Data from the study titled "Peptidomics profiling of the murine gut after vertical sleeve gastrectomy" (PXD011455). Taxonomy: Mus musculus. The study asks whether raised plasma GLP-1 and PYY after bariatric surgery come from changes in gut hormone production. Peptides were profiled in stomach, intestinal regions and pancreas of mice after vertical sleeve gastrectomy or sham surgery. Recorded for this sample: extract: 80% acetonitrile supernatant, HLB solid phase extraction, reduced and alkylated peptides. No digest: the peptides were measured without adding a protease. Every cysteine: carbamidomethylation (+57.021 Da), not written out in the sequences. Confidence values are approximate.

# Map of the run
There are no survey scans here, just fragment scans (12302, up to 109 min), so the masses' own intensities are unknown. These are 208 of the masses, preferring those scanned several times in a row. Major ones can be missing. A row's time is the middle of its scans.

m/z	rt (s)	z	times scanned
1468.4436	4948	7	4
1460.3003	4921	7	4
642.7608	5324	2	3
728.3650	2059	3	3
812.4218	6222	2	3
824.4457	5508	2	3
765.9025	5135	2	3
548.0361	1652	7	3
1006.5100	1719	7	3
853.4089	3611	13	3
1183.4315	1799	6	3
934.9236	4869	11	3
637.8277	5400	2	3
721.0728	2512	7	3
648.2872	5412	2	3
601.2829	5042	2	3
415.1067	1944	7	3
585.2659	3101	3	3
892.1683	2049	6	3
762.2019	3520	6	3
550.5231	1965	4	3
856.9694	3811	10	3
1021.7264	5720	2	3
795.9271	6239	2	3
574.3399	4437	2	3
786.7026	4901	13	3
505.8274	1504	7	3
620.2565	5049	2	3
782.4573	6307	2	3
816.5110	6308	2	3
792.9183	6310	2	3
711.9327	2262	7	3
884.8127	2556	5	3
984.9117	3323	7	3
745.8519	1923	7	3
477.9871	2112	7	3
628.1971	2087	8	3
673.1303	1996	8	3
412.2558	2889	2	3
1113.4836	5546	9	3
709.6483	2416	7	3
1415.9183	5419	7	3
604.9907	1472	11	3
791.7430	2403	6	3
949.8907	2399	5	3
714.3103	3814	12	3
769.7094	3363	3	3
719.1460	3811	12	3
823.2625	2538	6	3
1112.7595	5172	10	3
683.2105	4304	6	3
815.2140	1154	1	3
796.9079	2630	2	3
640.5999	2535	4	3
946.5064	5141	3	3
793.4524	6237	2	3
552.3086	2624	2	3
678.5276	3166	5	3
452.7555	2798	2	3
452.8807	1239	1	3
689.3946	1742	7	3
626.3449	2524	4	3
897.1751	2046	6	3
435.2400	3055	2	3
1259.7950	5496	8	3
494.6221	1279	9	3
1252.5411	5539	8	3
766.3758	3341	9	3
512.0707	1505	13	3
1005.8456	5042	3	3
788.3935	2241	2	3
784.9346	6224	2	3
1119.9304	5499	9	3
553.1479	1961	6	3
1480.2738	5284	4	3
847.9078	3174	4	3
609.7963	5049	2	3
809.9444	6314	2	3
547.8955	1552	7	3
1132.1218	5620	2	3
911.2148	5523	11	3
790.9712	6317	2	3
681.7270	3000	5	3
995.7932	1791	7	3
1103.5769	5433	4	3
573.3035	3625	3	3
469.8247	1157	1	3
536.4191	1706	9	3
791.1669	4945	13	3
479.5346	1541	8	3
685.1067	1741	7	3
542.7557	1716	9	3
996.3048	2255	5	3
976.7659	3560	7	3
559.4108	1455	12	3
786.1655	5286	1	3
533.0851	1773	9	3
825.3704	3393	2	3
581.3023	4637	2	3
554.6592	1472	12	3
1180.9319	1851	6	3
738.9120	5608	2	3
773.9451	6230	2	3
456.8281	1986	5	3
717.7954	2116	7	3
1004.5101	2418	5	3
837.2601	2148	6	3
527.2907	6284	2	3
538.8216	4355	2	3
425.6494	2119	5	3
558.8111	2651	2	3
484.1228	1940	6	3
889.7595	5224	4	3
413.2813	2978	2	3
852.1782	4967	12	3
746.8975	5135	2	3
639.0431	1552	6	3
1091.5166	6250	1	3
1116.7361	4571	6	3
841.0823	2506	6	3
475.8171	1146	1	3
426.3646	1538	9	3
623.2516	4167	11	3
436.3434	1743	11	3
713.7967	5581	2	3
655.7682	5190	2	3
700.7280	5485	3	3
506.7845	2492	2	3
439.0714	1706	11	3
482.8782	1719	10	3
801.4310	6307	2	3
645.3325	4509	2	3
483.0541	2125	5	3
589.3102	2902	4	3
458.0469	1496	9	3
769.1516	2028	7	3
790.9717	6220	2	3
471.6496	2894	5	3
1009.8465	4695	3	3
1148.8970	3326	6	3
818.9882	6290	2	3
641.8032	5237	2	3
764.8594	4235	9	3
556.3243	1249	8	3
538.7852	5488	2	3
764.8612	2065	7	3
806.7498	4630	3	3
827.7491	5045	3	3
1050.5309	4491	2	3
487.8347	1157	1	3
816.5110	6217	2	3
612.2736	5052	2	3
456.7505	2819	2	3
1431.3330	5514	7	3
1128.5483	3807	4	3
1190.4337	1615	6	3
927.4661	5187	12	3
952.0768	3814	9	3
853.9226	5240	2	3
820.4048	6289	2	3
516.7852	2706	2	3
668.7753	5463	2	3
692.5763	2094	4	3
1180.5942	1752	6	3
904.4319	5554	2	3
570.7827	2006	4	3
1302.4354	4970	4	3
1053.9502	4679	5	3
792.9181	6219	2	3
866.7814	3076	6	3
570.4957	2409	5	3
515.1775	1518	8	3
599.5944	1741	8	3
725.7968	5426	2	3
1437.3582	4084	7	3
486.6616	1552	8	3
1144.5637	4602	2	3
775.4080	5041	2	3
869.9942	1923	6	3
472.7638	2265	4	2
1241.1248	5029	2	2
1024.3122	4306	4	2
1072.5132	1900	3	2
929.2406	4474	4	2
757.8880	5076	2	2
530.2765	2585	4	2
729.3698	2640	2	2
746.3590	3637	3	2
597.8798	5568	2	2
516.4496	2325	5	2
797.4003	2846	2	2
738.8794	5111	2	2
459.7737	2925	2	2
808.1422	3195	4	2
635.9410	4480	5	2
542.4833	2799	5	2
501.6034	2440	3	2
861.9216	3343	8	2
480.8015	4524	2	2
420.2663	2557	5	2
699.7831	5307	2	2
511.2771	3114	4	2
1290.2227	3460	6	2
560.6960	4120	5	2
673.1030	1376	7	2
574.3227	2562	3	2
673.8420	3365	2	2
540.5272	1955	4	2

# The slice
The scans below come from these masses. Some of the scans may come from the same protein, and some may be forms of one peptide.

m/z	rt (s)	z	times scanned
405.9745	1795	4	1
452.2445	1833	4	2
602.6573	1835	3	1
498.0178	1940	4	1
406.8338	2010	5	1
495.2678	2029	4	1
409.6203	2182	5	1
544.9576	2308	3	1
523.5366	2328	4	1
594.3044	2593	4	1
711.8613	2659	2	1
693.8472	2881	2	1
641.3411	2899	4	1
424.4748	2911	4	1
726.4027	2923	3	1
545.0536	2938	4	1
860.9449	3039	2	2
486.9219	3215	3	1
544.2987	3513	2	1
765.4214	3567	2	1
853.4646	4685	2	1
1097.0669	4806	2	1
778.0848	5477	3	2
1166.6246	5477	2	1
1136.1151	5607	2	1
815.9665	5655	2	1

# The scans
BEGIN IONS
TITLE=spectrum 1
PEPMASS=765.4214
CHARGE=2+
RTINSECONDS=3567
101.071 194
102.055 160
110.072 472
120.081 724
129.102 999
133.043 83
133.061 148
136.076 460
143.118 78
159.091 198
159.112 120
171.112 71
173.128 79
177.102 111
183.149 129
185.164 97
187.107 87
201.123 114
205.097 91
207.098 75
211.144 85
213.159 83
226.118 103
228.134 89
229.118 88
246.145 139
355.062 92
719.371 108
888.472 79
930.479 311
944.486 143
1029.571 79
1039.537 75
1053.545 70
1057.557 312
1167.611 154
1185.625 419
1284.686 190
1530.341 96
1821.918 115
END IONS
Putative peptide: GFGDLKTPAGLQVLN
Confidence: 99%
Matched peaks:
immonium Q: 101.071
immonium F: 120.081
y1: 133.061
a2: 177.102
b2: 205.097
int PAG: 226.118
y2-18: 228.134
y2-17: 229.118
y2: 246.145
b7: 719.371
b10: 944.486
a11: 1029.571
b11: 1057.557
b12-18: 1167.611
b12: 1185.625
b13: 1284.686

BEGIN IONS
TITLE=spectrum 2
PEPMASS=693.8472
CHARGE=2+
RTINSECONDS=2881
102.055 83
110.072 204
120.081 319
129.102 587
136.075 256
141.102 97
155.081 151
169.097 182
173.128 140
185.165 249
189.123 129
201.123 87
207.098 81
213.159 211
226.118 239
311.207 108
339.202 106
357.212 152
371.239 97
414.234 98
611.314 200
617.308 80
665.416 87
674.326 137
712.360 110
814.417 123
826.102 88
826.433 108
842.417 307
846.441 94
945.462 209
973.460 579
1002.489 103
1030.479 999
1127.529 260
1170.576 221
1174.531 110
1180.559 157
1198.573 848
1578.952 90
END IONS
Putative peptide: SLERMGPAMGPALG
Confidence: 99%
Matched peaks:
immonium E: 102.055
int PA-28: 141.102
int GP: 155.081
int PA: 169.097
a2: 173.128
y2: 189.123
b2: 201.123
int GPA: 226.118
y4-18: 339.202
y4: 357.212
y5: 414.234
b5: 617.308
b6: 674.326
a8: 814.417
b8: 842.417
a9: 945.462
b9: 973.460
a10: 1002.489
b10: 1030.479
b11: 1127.529
a12: 1170.576
b12-18: 1180.559
b12: 1198.573

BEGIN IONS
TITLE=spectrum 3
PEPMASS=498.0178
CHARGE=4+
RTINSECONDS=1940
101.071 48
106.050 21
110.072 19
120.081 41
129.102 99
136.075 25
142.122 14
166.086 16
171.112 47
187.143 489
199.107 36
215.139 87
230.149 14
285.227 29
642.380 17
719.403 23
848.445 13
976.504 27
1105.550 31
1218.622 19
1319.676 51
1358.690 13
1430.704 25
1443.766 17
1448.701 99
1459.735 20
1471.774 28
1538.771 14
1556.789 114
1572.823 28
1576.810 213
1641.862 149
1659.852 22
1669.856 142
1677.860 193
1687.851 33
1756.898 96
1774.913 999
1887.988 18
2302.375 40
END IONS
Putative peptide: TLPTKETIEQEKRSEIS
Confidence: 99%
Matched peaks:
immonium Q: 101.071
y1: 106.050
int PT-28: 171.112
a2: 187.143
int PT: 199.107
b2: 215.139
int TK: 230.149
y6: 719.403
y7: 848.445
y8: 976.504
y9: 1105.550
y10: 1218.622
y11: 1319.676
y12-18: 1430.704
y13: 1576.810
b14: 1641.862
y14-18: 1659.852
y14: 1677.860
y15-18: 1756.898
y15: 1774.913
y16: 1887.988

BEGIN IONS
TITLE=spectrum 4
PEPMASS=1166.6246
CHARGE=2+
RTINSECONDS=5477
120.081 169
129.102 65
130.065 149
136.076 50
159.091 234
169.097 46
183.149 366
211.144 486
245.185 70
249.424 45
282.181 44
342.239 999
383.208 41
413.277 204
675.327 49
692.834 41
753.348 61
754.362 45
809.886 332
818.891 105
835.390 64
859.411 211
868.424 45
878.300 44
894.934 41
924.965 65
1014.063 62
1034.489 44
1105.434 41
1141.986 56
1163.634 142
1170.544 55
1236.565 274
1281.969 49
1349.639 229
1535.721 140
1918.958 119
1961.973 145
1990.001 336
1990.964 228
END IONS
Putative peptide: LSFDESRAQMALWTVLAAPLL
Confidence: 99%
Matched peaks:
immonium F: 120.081
immonium W: 159.091
int AP: 169.097
int PL-28: 183.149
int PL: 211.144
y2: 245.185
int APL: 282.181
y3: 342.239
y4: 413.277
b12^2+: 675.327
b14-18^2+: 809.886
b14^2+: 818.891
b7: 835.390
b15-18^2+: 859.411
b15^2+: 868.424
b16^2+: 924.965
b9: 1034.489
b11: 1236.565
b12: 1349.639
b13: 1535.721

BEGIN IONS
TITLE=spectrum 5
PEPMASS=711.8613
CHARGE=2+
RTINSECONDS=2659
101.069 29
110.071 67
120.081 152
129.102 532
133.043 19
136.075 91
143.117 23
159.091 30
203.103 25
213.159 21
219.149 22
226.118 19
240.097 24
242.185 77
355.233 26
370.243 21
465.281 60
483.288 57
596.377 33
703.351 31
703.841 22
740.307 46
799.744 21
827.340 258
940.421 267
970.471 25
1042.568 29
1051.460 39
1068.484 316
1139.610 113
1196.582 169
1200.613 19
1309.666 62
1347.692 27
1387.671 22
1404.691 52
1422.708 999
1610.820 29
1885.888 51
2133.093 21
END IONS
Putative peptide: (+42.01)-ALKQISSNRCFG
Confidence: 99%
Matched peaks:
immonium Q: 101.069
immonium F: 120.081
immonium C(cam): 133.043
b3: 355.233
int LKQ: 370.243
b4-18: 465.281
b4: 483.288
b5: 596.377
p-17^2+: 703.351
y6: 740.307
y7: 827.340
y8: 940.421
y9-17: 1051.460
y9: 1068.484
y10: 1196.582
b10: 1200.613
y11: 1309.666
b11: 1347.692
p: 1422.708

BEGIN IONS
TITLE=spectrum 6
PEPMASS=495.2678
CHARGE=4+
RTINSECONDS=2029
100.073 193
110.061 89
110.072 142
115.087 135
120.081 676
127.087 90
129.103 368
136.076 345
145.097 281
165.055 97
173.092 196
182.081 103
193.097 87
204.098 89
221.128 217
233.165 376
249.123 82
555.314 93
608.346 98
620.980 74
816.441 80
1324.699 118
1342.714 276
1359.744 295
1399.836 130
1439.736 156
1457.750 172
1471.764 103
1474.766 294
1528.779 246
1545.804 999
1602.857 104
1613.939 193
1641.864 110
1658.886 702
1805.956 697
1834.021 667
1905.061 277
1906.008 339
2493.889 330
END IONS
Putative peptide: ATFIADHIRHHAKYLNA
Confidence: 99%
Matched peaks:
immonium H: 110.072
immonium F: 120.081
immonium Y: 136.076
a2: 145.097
b2: 173.092
y2: 204.098
int TF-28: 221.128
int TF: 249.123
y5: 608.346
y7: 816.441
y11-17: 1342.714
y11: 1359.744
y12-17: 1457.750
y12: 1474.766
y13-17: 1528.779
y13: 1545.804
y14-17: 1641.864
y14: 1658.886
y15: 1805.956

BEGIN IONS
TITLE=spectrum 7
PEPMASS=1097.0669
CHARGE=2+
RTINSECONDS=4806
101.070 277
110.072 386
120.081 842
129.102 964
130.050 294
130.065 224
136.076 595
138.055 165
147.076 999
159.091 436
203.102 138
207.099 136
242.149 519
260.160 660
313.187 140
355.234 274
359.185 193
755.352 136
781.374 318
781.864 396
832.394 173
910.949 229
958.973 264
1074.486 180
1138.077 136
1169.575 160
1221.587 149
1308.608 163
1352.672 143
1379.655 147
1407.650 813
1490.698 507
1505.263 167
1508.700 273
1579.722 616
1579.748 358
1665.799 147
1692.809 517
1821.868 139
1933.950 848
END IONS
Putative peptide: MARTWWNQFSVTALQLLQ
Confidence: 99%
Matched peaks:
immonium Q: 101.070
immonium F: 120.081
y1-17: 130.050
y1: 147.076
immonium W: 159.091
y2-18: 242.149
y2: 260.160
int ALQ: 313.187
y3-18: 355.234
b3: 359.185
b13-18^2+: 781.374
b13-17^2+: 781.864
b6: 832.394
b15^2+: 910.949
b16-17^2+: 958.973
b8: 1074.486
b10: 1308.608
b11: 1407.650
b12-18: 1490.698
b12: 1508.700
b13: 1579.748
b14: 1692.809
b16: 1933.950

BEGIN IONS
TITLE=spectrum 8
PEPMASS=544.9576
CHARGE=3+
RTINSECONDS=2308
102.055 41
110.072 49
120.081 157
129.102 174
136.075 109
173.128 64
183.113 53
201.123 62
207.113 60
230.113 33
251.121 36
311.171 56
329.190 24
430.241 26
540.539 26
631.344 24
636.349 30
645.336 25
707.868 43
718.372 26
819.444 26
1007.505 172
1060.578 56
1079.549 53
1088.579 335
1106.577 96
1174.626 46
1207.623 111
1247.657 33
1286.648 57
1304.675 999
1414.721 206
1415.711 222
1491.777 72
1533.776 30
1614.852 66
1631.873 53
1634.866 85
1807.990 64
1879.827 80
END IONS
Putative peptide: VTQPTVGMNFKTPRG
Confidence: 99%
Matched peaks:
immonium F: 120.081
a2: 173.128
b2-18: 183.113
b2: 201.123
y4-17^2+: 207.113
int TQ: 230.113
b3-18: 311.171
y3: 329.190
y4: 430.241
y13-18^2+: 707.868
y7: 819.444
y9: 1007.505
y10: 1106.577
y11: 1207.623
b12-18: 1286.648
b12: 1304.675
y13-18: 1414.721
y13-17: 1415.711
y14: 1533.776

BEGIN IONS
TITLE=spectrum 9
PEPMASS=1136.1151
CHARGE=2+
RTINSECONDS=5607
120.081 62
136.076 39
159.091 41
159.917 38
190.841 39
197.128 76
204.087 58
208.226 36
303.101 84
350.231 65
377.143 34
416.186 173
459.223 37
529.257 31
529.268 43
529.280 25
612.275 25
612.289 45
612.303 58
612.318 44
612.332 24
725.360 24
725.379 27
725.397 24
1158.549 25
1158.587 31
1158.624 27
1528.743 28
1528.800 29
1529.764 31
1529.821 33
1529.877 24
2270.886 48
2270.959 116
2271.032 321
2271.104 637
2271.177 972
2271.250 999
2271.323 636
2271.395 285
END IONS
Putative peptide: (+42.01)-MELITILEKTVSPDRLELE
Confidence: 90%
Matched peaks:
b2: 303.101
b3: 416.186
b4: 529.268
y9^2+: 529.280
b5-18: 612.303
b6-18: 725.397
y10: 1158.587
y13: 1528.800

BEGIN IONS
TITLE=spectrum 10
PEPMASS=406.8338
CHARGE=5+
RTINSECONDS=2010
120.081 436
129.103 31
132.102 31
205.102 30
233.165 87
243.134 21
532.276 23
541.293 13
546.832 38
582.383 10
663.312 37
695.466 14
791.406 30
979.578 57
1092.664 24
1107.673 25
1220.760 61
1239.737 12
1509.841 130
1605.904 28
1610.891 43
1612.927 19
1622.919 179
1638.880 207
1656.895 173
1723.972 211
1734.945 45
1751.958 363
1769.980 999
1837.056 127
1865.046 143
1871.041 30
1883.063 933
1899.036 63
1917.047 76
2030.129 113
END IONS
Putative peptide: FIGRLVRPKGDKMRDEL
Confidence: 90%
Matched peaks:
immonium F: 120.081
y1: 132.102
a2: 233.165
y2-18: 243.134
y4: 532.276
y5: 663.312
y6: 791.406
b10-17: 1107.673
b11: 1239.737
b15: 1769.980
y16-18: 1865.046
a16: 1871.041
y16: 1883.063
b16: 1899.036
p: 2030.129

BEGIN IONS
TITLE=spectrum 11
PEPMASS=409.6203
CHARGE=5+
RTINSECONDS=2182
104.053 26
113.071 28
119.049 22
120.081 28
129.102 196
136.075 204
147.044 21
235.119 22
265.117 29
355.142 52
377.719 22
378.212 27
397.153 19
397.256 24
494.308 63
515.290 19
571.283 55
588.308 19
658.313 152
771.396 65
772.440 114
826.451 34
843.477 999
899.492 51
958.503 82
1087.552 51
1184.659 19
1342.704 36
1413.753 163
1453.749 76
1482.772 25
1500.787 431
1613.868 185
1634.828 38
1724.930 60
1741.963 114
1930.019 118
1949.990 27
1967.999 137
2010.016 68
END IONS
Putative peptide: NGMKLSGREIDVRIDRNA
Confidence: 90%
Matched peaks:
immonium M: 104.053
y5-17: 571.283
y5: 588.308
y7: 843.477
y8: 958.503
y12: 1413.753
y13-18: 1482.772
y13: 1500.787
y14: 1613.868
y15-17: 1724.930
y15: 1741.963
y17: 1930.019

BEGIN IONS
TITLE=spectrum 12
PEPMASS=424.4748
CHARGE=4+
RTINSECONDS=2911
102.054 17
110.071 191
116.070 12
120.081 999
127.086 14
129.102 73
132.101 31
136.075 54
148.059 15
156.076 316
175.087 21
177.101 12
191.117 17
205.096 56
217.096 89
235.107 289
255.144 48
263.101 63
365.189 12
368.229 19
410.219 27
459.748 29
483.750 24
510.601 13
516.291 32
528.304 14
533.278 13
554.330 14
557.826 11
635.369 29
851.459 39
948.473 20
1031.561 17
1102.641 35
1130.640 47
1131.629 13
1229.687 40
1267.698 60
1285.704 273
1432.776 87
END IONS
Putative peptide: FDFGNLRPGHSVLVH
Confidence: 99%
Matched peaks:
immonium H: 110.071
immonium F: 120.081
y1: 156.076
int FG-28: 177.101
int FG: 205.096
a2: 235.107
y2: 255.144
b2: 263.101
y3: 368.229
y5: 554.330
y10^2+: 557.826
y12-18: 1267.698
y12: 1285.704
y13: 1432.776

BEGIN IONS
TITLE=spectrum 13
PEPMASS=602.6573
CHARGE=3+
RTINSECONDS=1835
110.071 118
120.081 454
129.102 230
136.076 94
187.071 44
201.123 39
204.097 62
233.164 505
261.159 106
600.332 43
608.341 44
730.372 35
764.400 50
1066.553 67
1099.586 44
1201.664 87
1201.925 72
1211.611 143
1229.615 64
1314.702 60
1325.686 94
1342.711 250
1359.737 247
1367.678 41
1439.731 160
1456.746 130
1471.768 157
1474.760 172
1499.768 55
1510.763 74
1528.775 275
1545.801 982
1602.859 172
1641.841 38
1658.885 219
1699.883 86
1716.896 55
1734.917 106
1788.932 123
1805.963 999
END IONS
Against scan 6, this peptide measures about 172.09 Da lighter. Shared peaks include scan 6's y2, y5, y11, y12, y13 and y14.
Putative peptide: FIADHIRHHAKYLNA
Confidence: 99%
Matched peaks:
immonium H: 110.071
immonium F: 120.081
immonium Y: 136.076
y2-17: 187.071
y2: 204.097
a2: 233.164
b2: 261.159
y5: 608.341
y13-18^2+: 764.400
y11-17: 1342.711
y11: 1359.737
y12-18: 1456.746
b12-18: 1471.768
y12: 1474.760
y13-17: 1528.775
y13: 1545.801
b13: 1602.859
y14: 1658.885
b14-17: 1699.883
b14: 1716.896
p: 1805.963

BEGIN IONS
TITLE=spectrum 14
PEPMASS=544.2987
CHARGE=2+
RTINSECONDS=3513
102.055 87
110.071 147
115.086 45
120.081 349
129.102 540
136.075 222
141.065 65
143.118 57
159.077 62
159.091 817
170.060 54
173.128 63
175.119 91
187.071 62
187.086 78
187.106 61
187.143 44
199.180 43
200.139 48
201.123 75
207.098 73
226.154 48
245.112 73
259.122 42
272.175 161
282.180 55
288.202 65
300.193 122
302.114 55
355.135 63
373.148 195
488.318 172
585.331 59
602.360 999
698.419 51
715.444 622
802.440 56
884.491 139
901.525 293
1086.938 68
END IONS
Putative peptide: unidentified

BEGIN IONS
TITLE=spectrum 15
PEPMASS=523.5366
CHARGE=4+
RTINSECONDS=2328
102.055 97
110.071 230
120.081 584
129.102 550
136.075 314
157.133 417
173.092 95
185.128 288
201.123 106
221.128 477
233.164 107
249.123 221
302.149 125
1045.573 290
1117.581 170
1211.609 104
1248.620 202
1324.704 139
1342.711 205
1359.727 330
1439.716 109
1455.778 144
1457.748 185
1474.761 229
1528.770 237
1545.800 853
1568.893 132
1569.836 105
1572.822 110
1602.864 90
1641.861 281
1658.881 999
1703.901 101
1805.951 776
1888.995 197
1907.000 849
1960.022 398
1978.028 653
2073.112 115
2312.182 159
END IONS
Against scan 6, the neutral mass is about 113.08 Da heavier. Shared peaks include scan 6's y11, y12, y13, y14 and y15.
Putative peptide: IATFIADHIRHHAKYLNA
Confidence: 90%
Matched peaks:
immonium H: 110.071
immonium F: 120.081
immonium Y: 136.075
a2: 157.133
int AT: 173.092
b2: 185.128
int TF-28: 221.128
int TF: 249.123
y11-17: 1342.711
y11: 1359.727
y12: 1474.761
y13-17: 1528.770
y13: 1545.800
y14-17: 1641.861
y14: 1658.881
y15: 1805.951
y16-18: 1888.995
y16: 1907.000
y17-18: 1960.022
y17: 1978.028

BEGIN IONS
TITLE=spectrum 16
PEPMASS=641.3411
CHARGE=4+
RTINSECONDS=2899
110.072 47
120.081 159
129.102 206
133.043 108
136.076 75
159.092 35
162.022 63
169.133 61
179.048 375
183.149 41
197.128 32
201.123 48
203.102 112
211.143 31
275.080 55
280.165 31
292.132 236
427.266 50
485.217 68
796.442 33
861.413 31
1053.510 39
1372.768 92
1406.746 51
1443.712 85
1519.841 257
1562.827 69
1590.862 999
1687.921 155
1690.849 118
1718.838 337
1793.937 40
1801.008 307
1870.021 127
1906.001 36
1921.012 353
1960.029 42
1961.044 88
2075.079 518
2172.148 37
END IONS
Putative peptide: ALKNPGKYRSVSAFAPICNPVLC
Confidence: 99%
Matched peaks:
immonium F: 120.081
immonium C(cam): 133.043
immonium Y: 136.076
int PV-28: 169.133
y1: 179.048
int PI-28: 183.149
int PV: 197.128
int PI: 211.143
int CN: 275.080
y2: 292.132
b4: 427.266
int PICN: 485.217
b13: 1372.768
b14: 1519.841
b15: 1590.862
b16: 1687.921
y15: 1690.849
b17: 1801.008
b18: 1961.044
b19: 2075.079
b20: 2172.148

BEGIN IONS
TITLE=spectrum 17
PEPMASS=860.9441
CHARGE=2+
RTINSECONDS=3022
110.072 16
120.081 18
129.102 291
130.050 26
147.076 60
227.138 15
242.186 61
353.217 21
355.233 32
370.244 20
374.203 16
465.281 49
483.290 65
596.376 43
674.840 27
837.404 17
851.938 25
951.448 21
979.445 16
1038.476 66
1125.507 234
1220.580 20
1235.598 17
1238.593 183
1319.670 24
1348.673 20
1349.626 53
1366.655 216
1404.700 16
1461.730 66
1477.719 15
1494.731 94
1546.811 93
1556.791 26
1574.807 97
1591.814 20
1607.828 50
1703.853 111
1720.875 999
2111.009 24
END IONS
Compared with scan 5, the neutral mass is about 298.17 Da heavier. Recurring here: that scan's b3, b4 and b5. Moved by the same mass: scan 5's y6 to 1038.476 (y9 here), y7 to 1125.507 (y10 here), y8 to 1238.593 (y11 here), y9 to 1366.655 (y12 here), y11 to 1607.828 (y14 here).
Putative peptide: (+42.01)-ALKQISSNRCFGGLQ
Confidence: 99%
Matched peaks:
immonium F: 120.081
y1-17: 130.050
y1: 147.076
b2: 227.138
int LK: 242.186
b3: 355.233
int LKQ: 370.244
y4: 374.203
b4-18: 465.281
b4: 483.290
b5: 596.376
y7: 837.404
p-18^2+: 851.938
y8: 951.448
y9: 1038.476
y10: 1125.507
y11-18: 1220.580
y11: 1238.593
y12-17: 1349.626
y12: 1366.655
b12: 1404.700
b13: 1461.730
y13-17: 1477.719
a14: 1546.811
b14-18: 1556.791
b14: 1574.807
y14: 1607.828
p: 1720.875

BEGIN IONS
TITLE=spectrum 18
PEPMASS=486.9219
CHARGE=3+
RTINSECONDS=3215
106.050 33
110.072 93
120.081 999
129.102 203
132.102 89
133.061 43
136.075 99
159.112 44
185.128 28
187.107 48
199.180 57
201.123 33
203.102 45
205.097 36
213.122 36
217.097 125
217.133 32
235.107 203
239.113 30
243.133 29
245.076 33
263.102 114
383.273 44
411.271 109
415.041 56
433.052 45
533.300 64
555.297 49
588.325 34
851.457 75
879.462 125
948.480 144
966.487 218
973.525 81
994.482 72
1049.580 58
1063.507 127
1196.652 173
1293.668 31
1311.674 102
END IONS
Compared with scan 12, the neutral mass is about 236.13 Da lighter. Shared peaks include that scan's b2. Moved by the same mass: that scan's y3 to 132.102 (y1 here), y12 to 1049.580 (y10 here), y13 to 1196.652 (y11 here).
Putative peptide: FDFGNLRPGHSVL
Confidence: 90%
Matched peaks:
immonium H: 110.072
immonium F: 120.081
y1: 132.102
int SV-28: 159.112
int SV: 187.107
int FG: 205.097
a2: 235.107
b2: 263.102
y10: 1049.580
y11: 1196.652
y12-18: 1293.668
y12: 1311.674

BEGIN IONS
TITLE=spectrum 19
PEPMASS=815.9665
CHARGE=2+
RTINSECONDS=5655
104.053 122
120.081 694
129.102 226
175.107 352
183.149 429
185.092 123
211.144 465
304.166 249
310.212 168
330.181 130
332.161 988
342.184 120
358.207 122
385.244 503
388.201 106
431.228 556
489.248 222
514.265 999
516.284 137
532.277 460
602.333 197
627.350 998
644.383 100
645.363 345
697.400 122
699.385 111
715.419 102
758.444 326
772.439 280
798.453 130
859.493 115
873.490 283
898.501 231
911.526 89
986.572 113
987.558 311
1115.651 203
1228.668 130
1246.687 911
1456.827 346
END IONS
Putative peptide: (+42.01)-AAFVTLLTGAKMPIVG
Confidence: 99%
Matched peaks:
immonium M: 104.053
immonium F: 120.081
y2: 175.107
int PI-28: 183.149
b2: 185.092
int PI: 211.144
a3: 304.166
int PIV: 310.212
b3: 332.161
int MPI: 342.184
int TGAK: 358.207
y4: 385.244
int GAKM: 388.201
b4: 431.228
b5-18: 514.265
y5: 516.284
b5: 532.277
b6-18: 627.350
y6: 644.383
b6: 645.363
y7: 715.419
b7: 758.444
y8: 772.439
b8: 859.493
y9: 873.490
b9-18: 898.501
y10: 986.572
b10: 987.558
b11: 1115.651
b12-18: 1228.668
b12: 1246.687
b14: 1456.827

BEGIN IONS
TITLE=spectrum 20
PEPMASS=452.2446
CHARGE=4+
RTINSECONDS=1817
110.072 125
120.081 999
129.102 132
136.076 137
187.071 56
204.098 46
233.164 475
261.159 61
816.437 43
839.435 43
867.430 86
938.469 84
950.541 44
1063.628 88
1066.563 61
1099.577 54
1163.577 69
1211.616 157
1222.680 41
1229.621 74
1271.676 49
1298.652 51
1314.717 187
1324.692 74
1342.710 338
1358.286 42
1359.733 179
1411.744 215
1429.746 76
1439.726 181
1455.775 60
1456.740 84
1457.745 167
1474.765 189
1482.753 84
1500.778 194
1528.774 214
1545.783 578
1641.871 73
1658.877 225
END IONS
Same neutral mass as scan 13, at another charge and at about the same time. The peaks in common include that scan's b2, y2, y11, y12 and y14.
Putative peptide: FIADHIRHHAKYLNA
Confidence: 99%
Matched peaks:
immonium H: 110.072
immonium F: 120.081
immonium Y: 136.076
y2-17: 187.071
y2: 204.098
a2: 233.164
b2: 261.159
y7: 816.437
y10: 1222.680
y11-17: 1342.710
y11: 1359.733
y12-18: 1456.740
y12-17: 1457.745
y12: 1474.765
y13-17: 1528.774
y14-17: 1641.871
y14: 1658.877

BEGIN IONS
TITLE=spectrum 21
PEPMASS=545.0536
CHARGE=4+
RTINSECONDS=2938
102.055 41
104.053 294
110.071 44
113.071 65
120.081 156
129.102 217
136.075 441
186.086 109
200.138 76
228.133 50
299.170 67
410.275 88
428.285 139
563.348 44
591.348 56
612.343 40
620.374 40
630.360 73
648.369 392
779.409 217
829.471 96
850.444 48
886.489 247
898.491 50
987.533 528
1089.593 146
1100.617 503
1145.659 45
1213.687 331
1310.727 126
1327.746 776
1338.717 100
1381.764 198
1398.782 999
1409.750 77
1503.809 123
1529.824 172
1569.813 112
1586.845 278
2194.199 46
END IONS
Putative peptide: KVVTYGMANLLTGPKRNLMA
Confidence: 99%
Matched peaks:
immonium M: 104.053
immonium Y: 136.075
int AN: 186.086
int NL-28: 200.138
int NL: 228.133
int ANL: 299.170
b4-18: 410.275
b4: 428.285
b5: 591.348
a6: 620.374
b6-18: 630.360
b6: 648.369
b7: 779.409
y7: 829.471
b8: 850.444
y8: 886.489
y9: 987.533
y10: 1100.617
y12-17: 1310.727
y12: 1327.746
y13-17: 1381.764
y13: 1398.782
y14: 1529.824
y15-17: 1569.813
y15: 1586.845

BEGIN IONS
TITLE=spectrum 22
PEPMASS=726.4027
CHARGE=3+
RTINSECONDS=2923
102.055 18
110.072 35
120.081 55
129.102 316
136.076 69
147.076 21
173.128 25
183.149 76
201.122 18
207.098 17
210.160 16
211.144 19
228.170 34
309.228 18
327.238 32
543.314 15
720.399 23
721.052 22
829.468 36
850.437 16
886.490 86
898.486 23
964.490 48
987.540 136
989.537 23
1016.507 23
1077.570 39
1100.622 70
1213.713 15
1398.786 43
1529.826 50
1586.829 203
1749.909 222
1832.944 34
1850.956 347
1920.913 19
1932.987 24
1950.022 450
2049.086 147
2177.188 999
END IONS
The same neutral mass as scan 21, at another charge and at about the same time. Shared peaks include that scan's y7, y8, y9, y10, y13 and y14.
Putative peptide: KVVTYGMANLLTGPKRNLMA
Confidence: 99%
Matched peaks:
immonium Y: 136.076
int VT-28: 173.128
int VT: 201.122
b2-18: 210.160
b2-17: 211.144
b2: 228.170
b3-18: 309.228
b3: 327.238
p-18^3+: 720.399
y7: 829.468
y8: 886.490
b9: 964.490
y9: 987.540
b10: 1077.570
y10: 1100.622
y11: 1213.713
y13: 1398.786
y14: 1529.826
y16: 1749.909
y17-18: 1832.944
y17: 1850.956
y18-17: 1932.987
y18: 1950.022
y19: 2049.086
p: 2177.188

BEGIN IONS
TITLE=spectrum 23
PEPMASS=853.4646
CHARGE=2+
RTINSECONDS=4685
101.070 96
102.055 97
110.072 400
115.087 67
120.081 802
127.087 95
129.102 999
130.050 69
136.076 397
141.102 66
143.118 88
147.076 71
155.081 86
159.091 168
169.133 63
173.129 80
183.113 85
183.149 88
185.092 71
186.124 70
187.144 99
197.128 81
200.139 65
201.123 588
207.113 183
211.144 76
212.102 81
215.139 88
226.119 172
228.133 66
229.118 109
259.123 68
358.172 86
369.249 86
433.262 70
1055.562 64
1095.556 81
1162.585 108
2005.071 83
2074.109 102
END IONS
Putative peptide: none found

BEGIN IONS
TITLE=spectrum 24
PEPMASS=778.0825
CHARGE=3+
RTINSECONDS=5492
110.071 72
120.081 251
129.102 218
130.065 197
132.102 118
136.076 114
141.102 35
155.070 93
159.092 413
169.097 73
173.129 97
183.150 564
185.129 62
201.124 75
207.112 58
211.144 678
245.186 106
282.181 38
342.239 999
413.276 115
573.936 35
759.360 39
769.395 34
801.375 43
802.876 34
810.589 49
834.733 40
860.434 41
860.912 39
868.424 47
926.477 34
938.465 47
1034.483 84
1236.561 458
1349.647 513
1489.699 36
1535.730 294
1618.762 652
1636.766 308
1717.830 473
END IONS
The same neutral mass as scan 4, in a different charge state and at about the same time. The peaks in common include scan 4's b9, b11, b12, b13, b15^2+, y2, y3 and y4.
Putative peptide: LSFDESRAQMALWTVLAAPLL
Confidence: 99%
Matched peaks:
immonium F: 120.081
y1: 132.102
int AP-28: 141.102
immonium W: 159.092
int AP: 169.097
a2: 173.129
int PL-28: 183.150
int AL: 185.129
b2: 201.124
int PL: 211.144
y2: 245.186
int APL: 282.181
y3: 342.239
y4: 413.276
b13-18^2+: 759.360
b15^2+: 868.424
b9: 1034.483
b11: 1236.561
b12: 1349.647
b13: 1535.730
b14-18: 1618.762
b14: 1636.766
b15-18: 1717.830

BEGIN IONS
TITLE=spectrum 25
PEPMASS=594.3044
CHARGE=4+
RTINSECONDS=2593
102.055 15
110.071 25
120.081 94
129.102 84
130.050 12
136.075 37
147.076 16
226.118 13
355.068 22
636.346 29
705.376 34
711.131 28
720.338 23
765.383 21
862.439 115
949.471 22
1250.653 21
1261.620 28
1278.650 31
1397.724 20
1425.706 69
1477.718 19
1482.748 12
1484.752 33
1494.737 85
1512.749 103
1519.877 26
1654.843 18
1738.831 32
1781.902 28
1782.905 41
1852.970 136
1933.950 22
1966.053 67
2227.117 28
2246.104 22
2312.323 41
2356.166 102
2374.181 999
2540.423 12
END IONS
Putative peptide: (+42.01)-SRRYDSRTTIFSPEGRLYQ
Confidence: 90%
Matched peaks:
a1: 102.055
immonium F: 120.081
b1: 130.050
immonium Y: 136.075
y1: 147.076
y5: 636.346
b5: 720.338
y6: 765.383
y7: 862.439
y8: 949.471
a10: 1250.653
b10-17: 1261.620
b10: 1278.650
a11: 1397.724
b11: 1425.706
a12: 1484.752
b12-18: 1494.737
b12: 1512.749
y14: 1654.843
b14: 1738.831
b16-18: 1933.950
y18-18: 2227.117
p: 2374.181

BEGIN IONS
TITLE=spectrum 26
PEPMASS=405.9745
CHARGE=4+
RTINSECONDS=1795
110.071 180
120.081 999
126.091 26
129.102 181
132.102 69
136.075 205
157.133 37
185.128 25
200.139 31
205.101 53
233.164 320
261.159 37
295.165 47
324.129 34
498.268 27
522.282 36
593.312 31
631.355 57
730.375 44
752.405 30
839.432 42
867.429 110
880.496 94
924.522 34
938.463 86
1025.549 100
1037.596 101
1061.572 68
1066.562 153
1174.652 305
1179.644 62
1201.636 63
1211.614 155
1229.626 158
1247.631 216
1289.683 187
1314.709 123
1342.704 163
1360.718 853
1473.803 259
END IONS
Compared with scan 20, the neutral mass is about 185.08 Da lighter. Recurring here: that scan's b2. Shifted by that mass: scan 20's y7 to 631.355 (y5 here), y10 to 1037.596 (y8 here), y11 to 1174.652 (y9 here), y12 to 1289.683 (y10 here), y14 to 1473.803 (y12 here).
Putative peptide: FIADHIRHHAKYL
Confidence: 99%
Matched peaks:
immonium H: 110.071
immonium F: 120.081
y1: 132.102
immonium Y: 136.075
int IA-28: 157.133
int IA: 185.128
int AK: 200.139
a2: 233.164
b2: 261.159
y2: 295.165
int ADH: 324.129
y5: 631.355
y7: 924.522
y8: 1037.596
y9: 1174.652
y10: 1289.683
y11-18: 1342.704
y11: 1360.718
y12: 1473.803

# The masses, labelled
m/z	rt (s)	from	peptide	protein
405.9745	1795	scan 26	FIADHIRHHAKYL	Esd
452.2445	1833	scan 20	FIADHIRHHAKYLNA	Esd
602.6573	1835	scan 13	FIADHIRHHAKYLNA	Esd
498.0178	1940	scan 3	TLPTKETIEQEKRSEIS	Tmsb10
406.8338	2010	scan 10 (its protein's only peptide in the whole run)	FIGRLVRPKGDKMRDEL	Serpinh1 (rests on one peptide)
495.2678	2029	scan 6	ATFIADHIRHHAKYLNA	Esd
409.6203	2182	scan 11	NGMKLSGREIDVRIDRNA	Hnrnpm
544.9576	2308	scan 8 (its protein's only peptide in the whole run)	VTQPTVGMNFKTPRG	Rps17 (rests on one peptide)
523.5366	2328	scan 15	IATFIADHIRHHAKYLNA	Esd
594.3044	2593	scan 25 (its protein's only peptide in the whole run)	(+42.01)-SRRYDSRTTIFSPEGRLYQ	Psma4 (rests on one peptide)
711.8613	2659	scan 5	(+42.01)-ALKQISSNRCFG	Esd
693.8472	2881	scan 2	SLERMGPAMGPALG	Hnrnpm
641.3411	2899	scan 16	ALKNPGKYRSVSAFAPICNPVLC	Esd
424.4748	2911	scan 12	FDFGNLRPGHSVLVH	Vat1
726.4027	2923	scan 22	KVVTYGMANLLTGPKRNLMA	Vat1
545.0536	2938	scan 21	KVVTYGMANLLTGPKRNLMA	Vat1
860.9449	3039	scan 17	(+42.01)-ALKQISSNRCFGGLQ	Esd
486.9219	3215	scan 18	FDFGNLRPGHSVL	Vat1
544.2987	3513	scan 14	unknown	-
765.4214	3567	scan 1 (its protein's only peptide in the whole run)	GFGDLKTPAGLQVLN	Eef1b (rests on one peptide)
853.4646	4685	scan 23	unknown	-
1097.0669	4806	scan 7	MARTWWNQFSVTALQLLQ	Vat1
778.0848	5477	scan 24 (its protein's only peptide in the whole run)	LSFDESRAQMALWTVLAAPLL	Naga (rests on one peptide)
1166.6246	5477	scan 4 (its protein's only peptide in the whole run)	LSFDESRAQMALWTVLAAPLL	Naga (rests on one peptide)
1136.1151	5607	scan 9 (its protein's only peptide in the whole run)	(+42.01)-MELITILEKTVSPDRLELE	Kpnb1 (rests on one peptide)
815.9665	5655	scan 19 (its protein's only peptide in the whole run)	(+42.01)-AAFVTLLTGAKMPIVG	Akr1b10 (rests on one peptide)

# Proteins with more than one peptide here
- Scans 2 and 11: 2 peptides of Heterogeneous nuclear ribonucleoprotein M (Hnrnpm, Q9D0E1). These scans cover residues 587-600 and 712-729 of its 729 residues.
- Scans 5, 6, 13, 15, 16, 17, 20 and 26: 7 peptides of S-formylglutathione hydrolase (Esd, Q9R0P3). These scans cover residues 2-16, 159-181 and 265-282 of its 282 residues.
- Scans 7, 12, 18, 21 and 22: 4 peptides of Synaptic vesicle membrane protein VAT-1 homolog (Vat1, Q62465). These scans cover residues 194-208 and 294-331 of its 406 residues.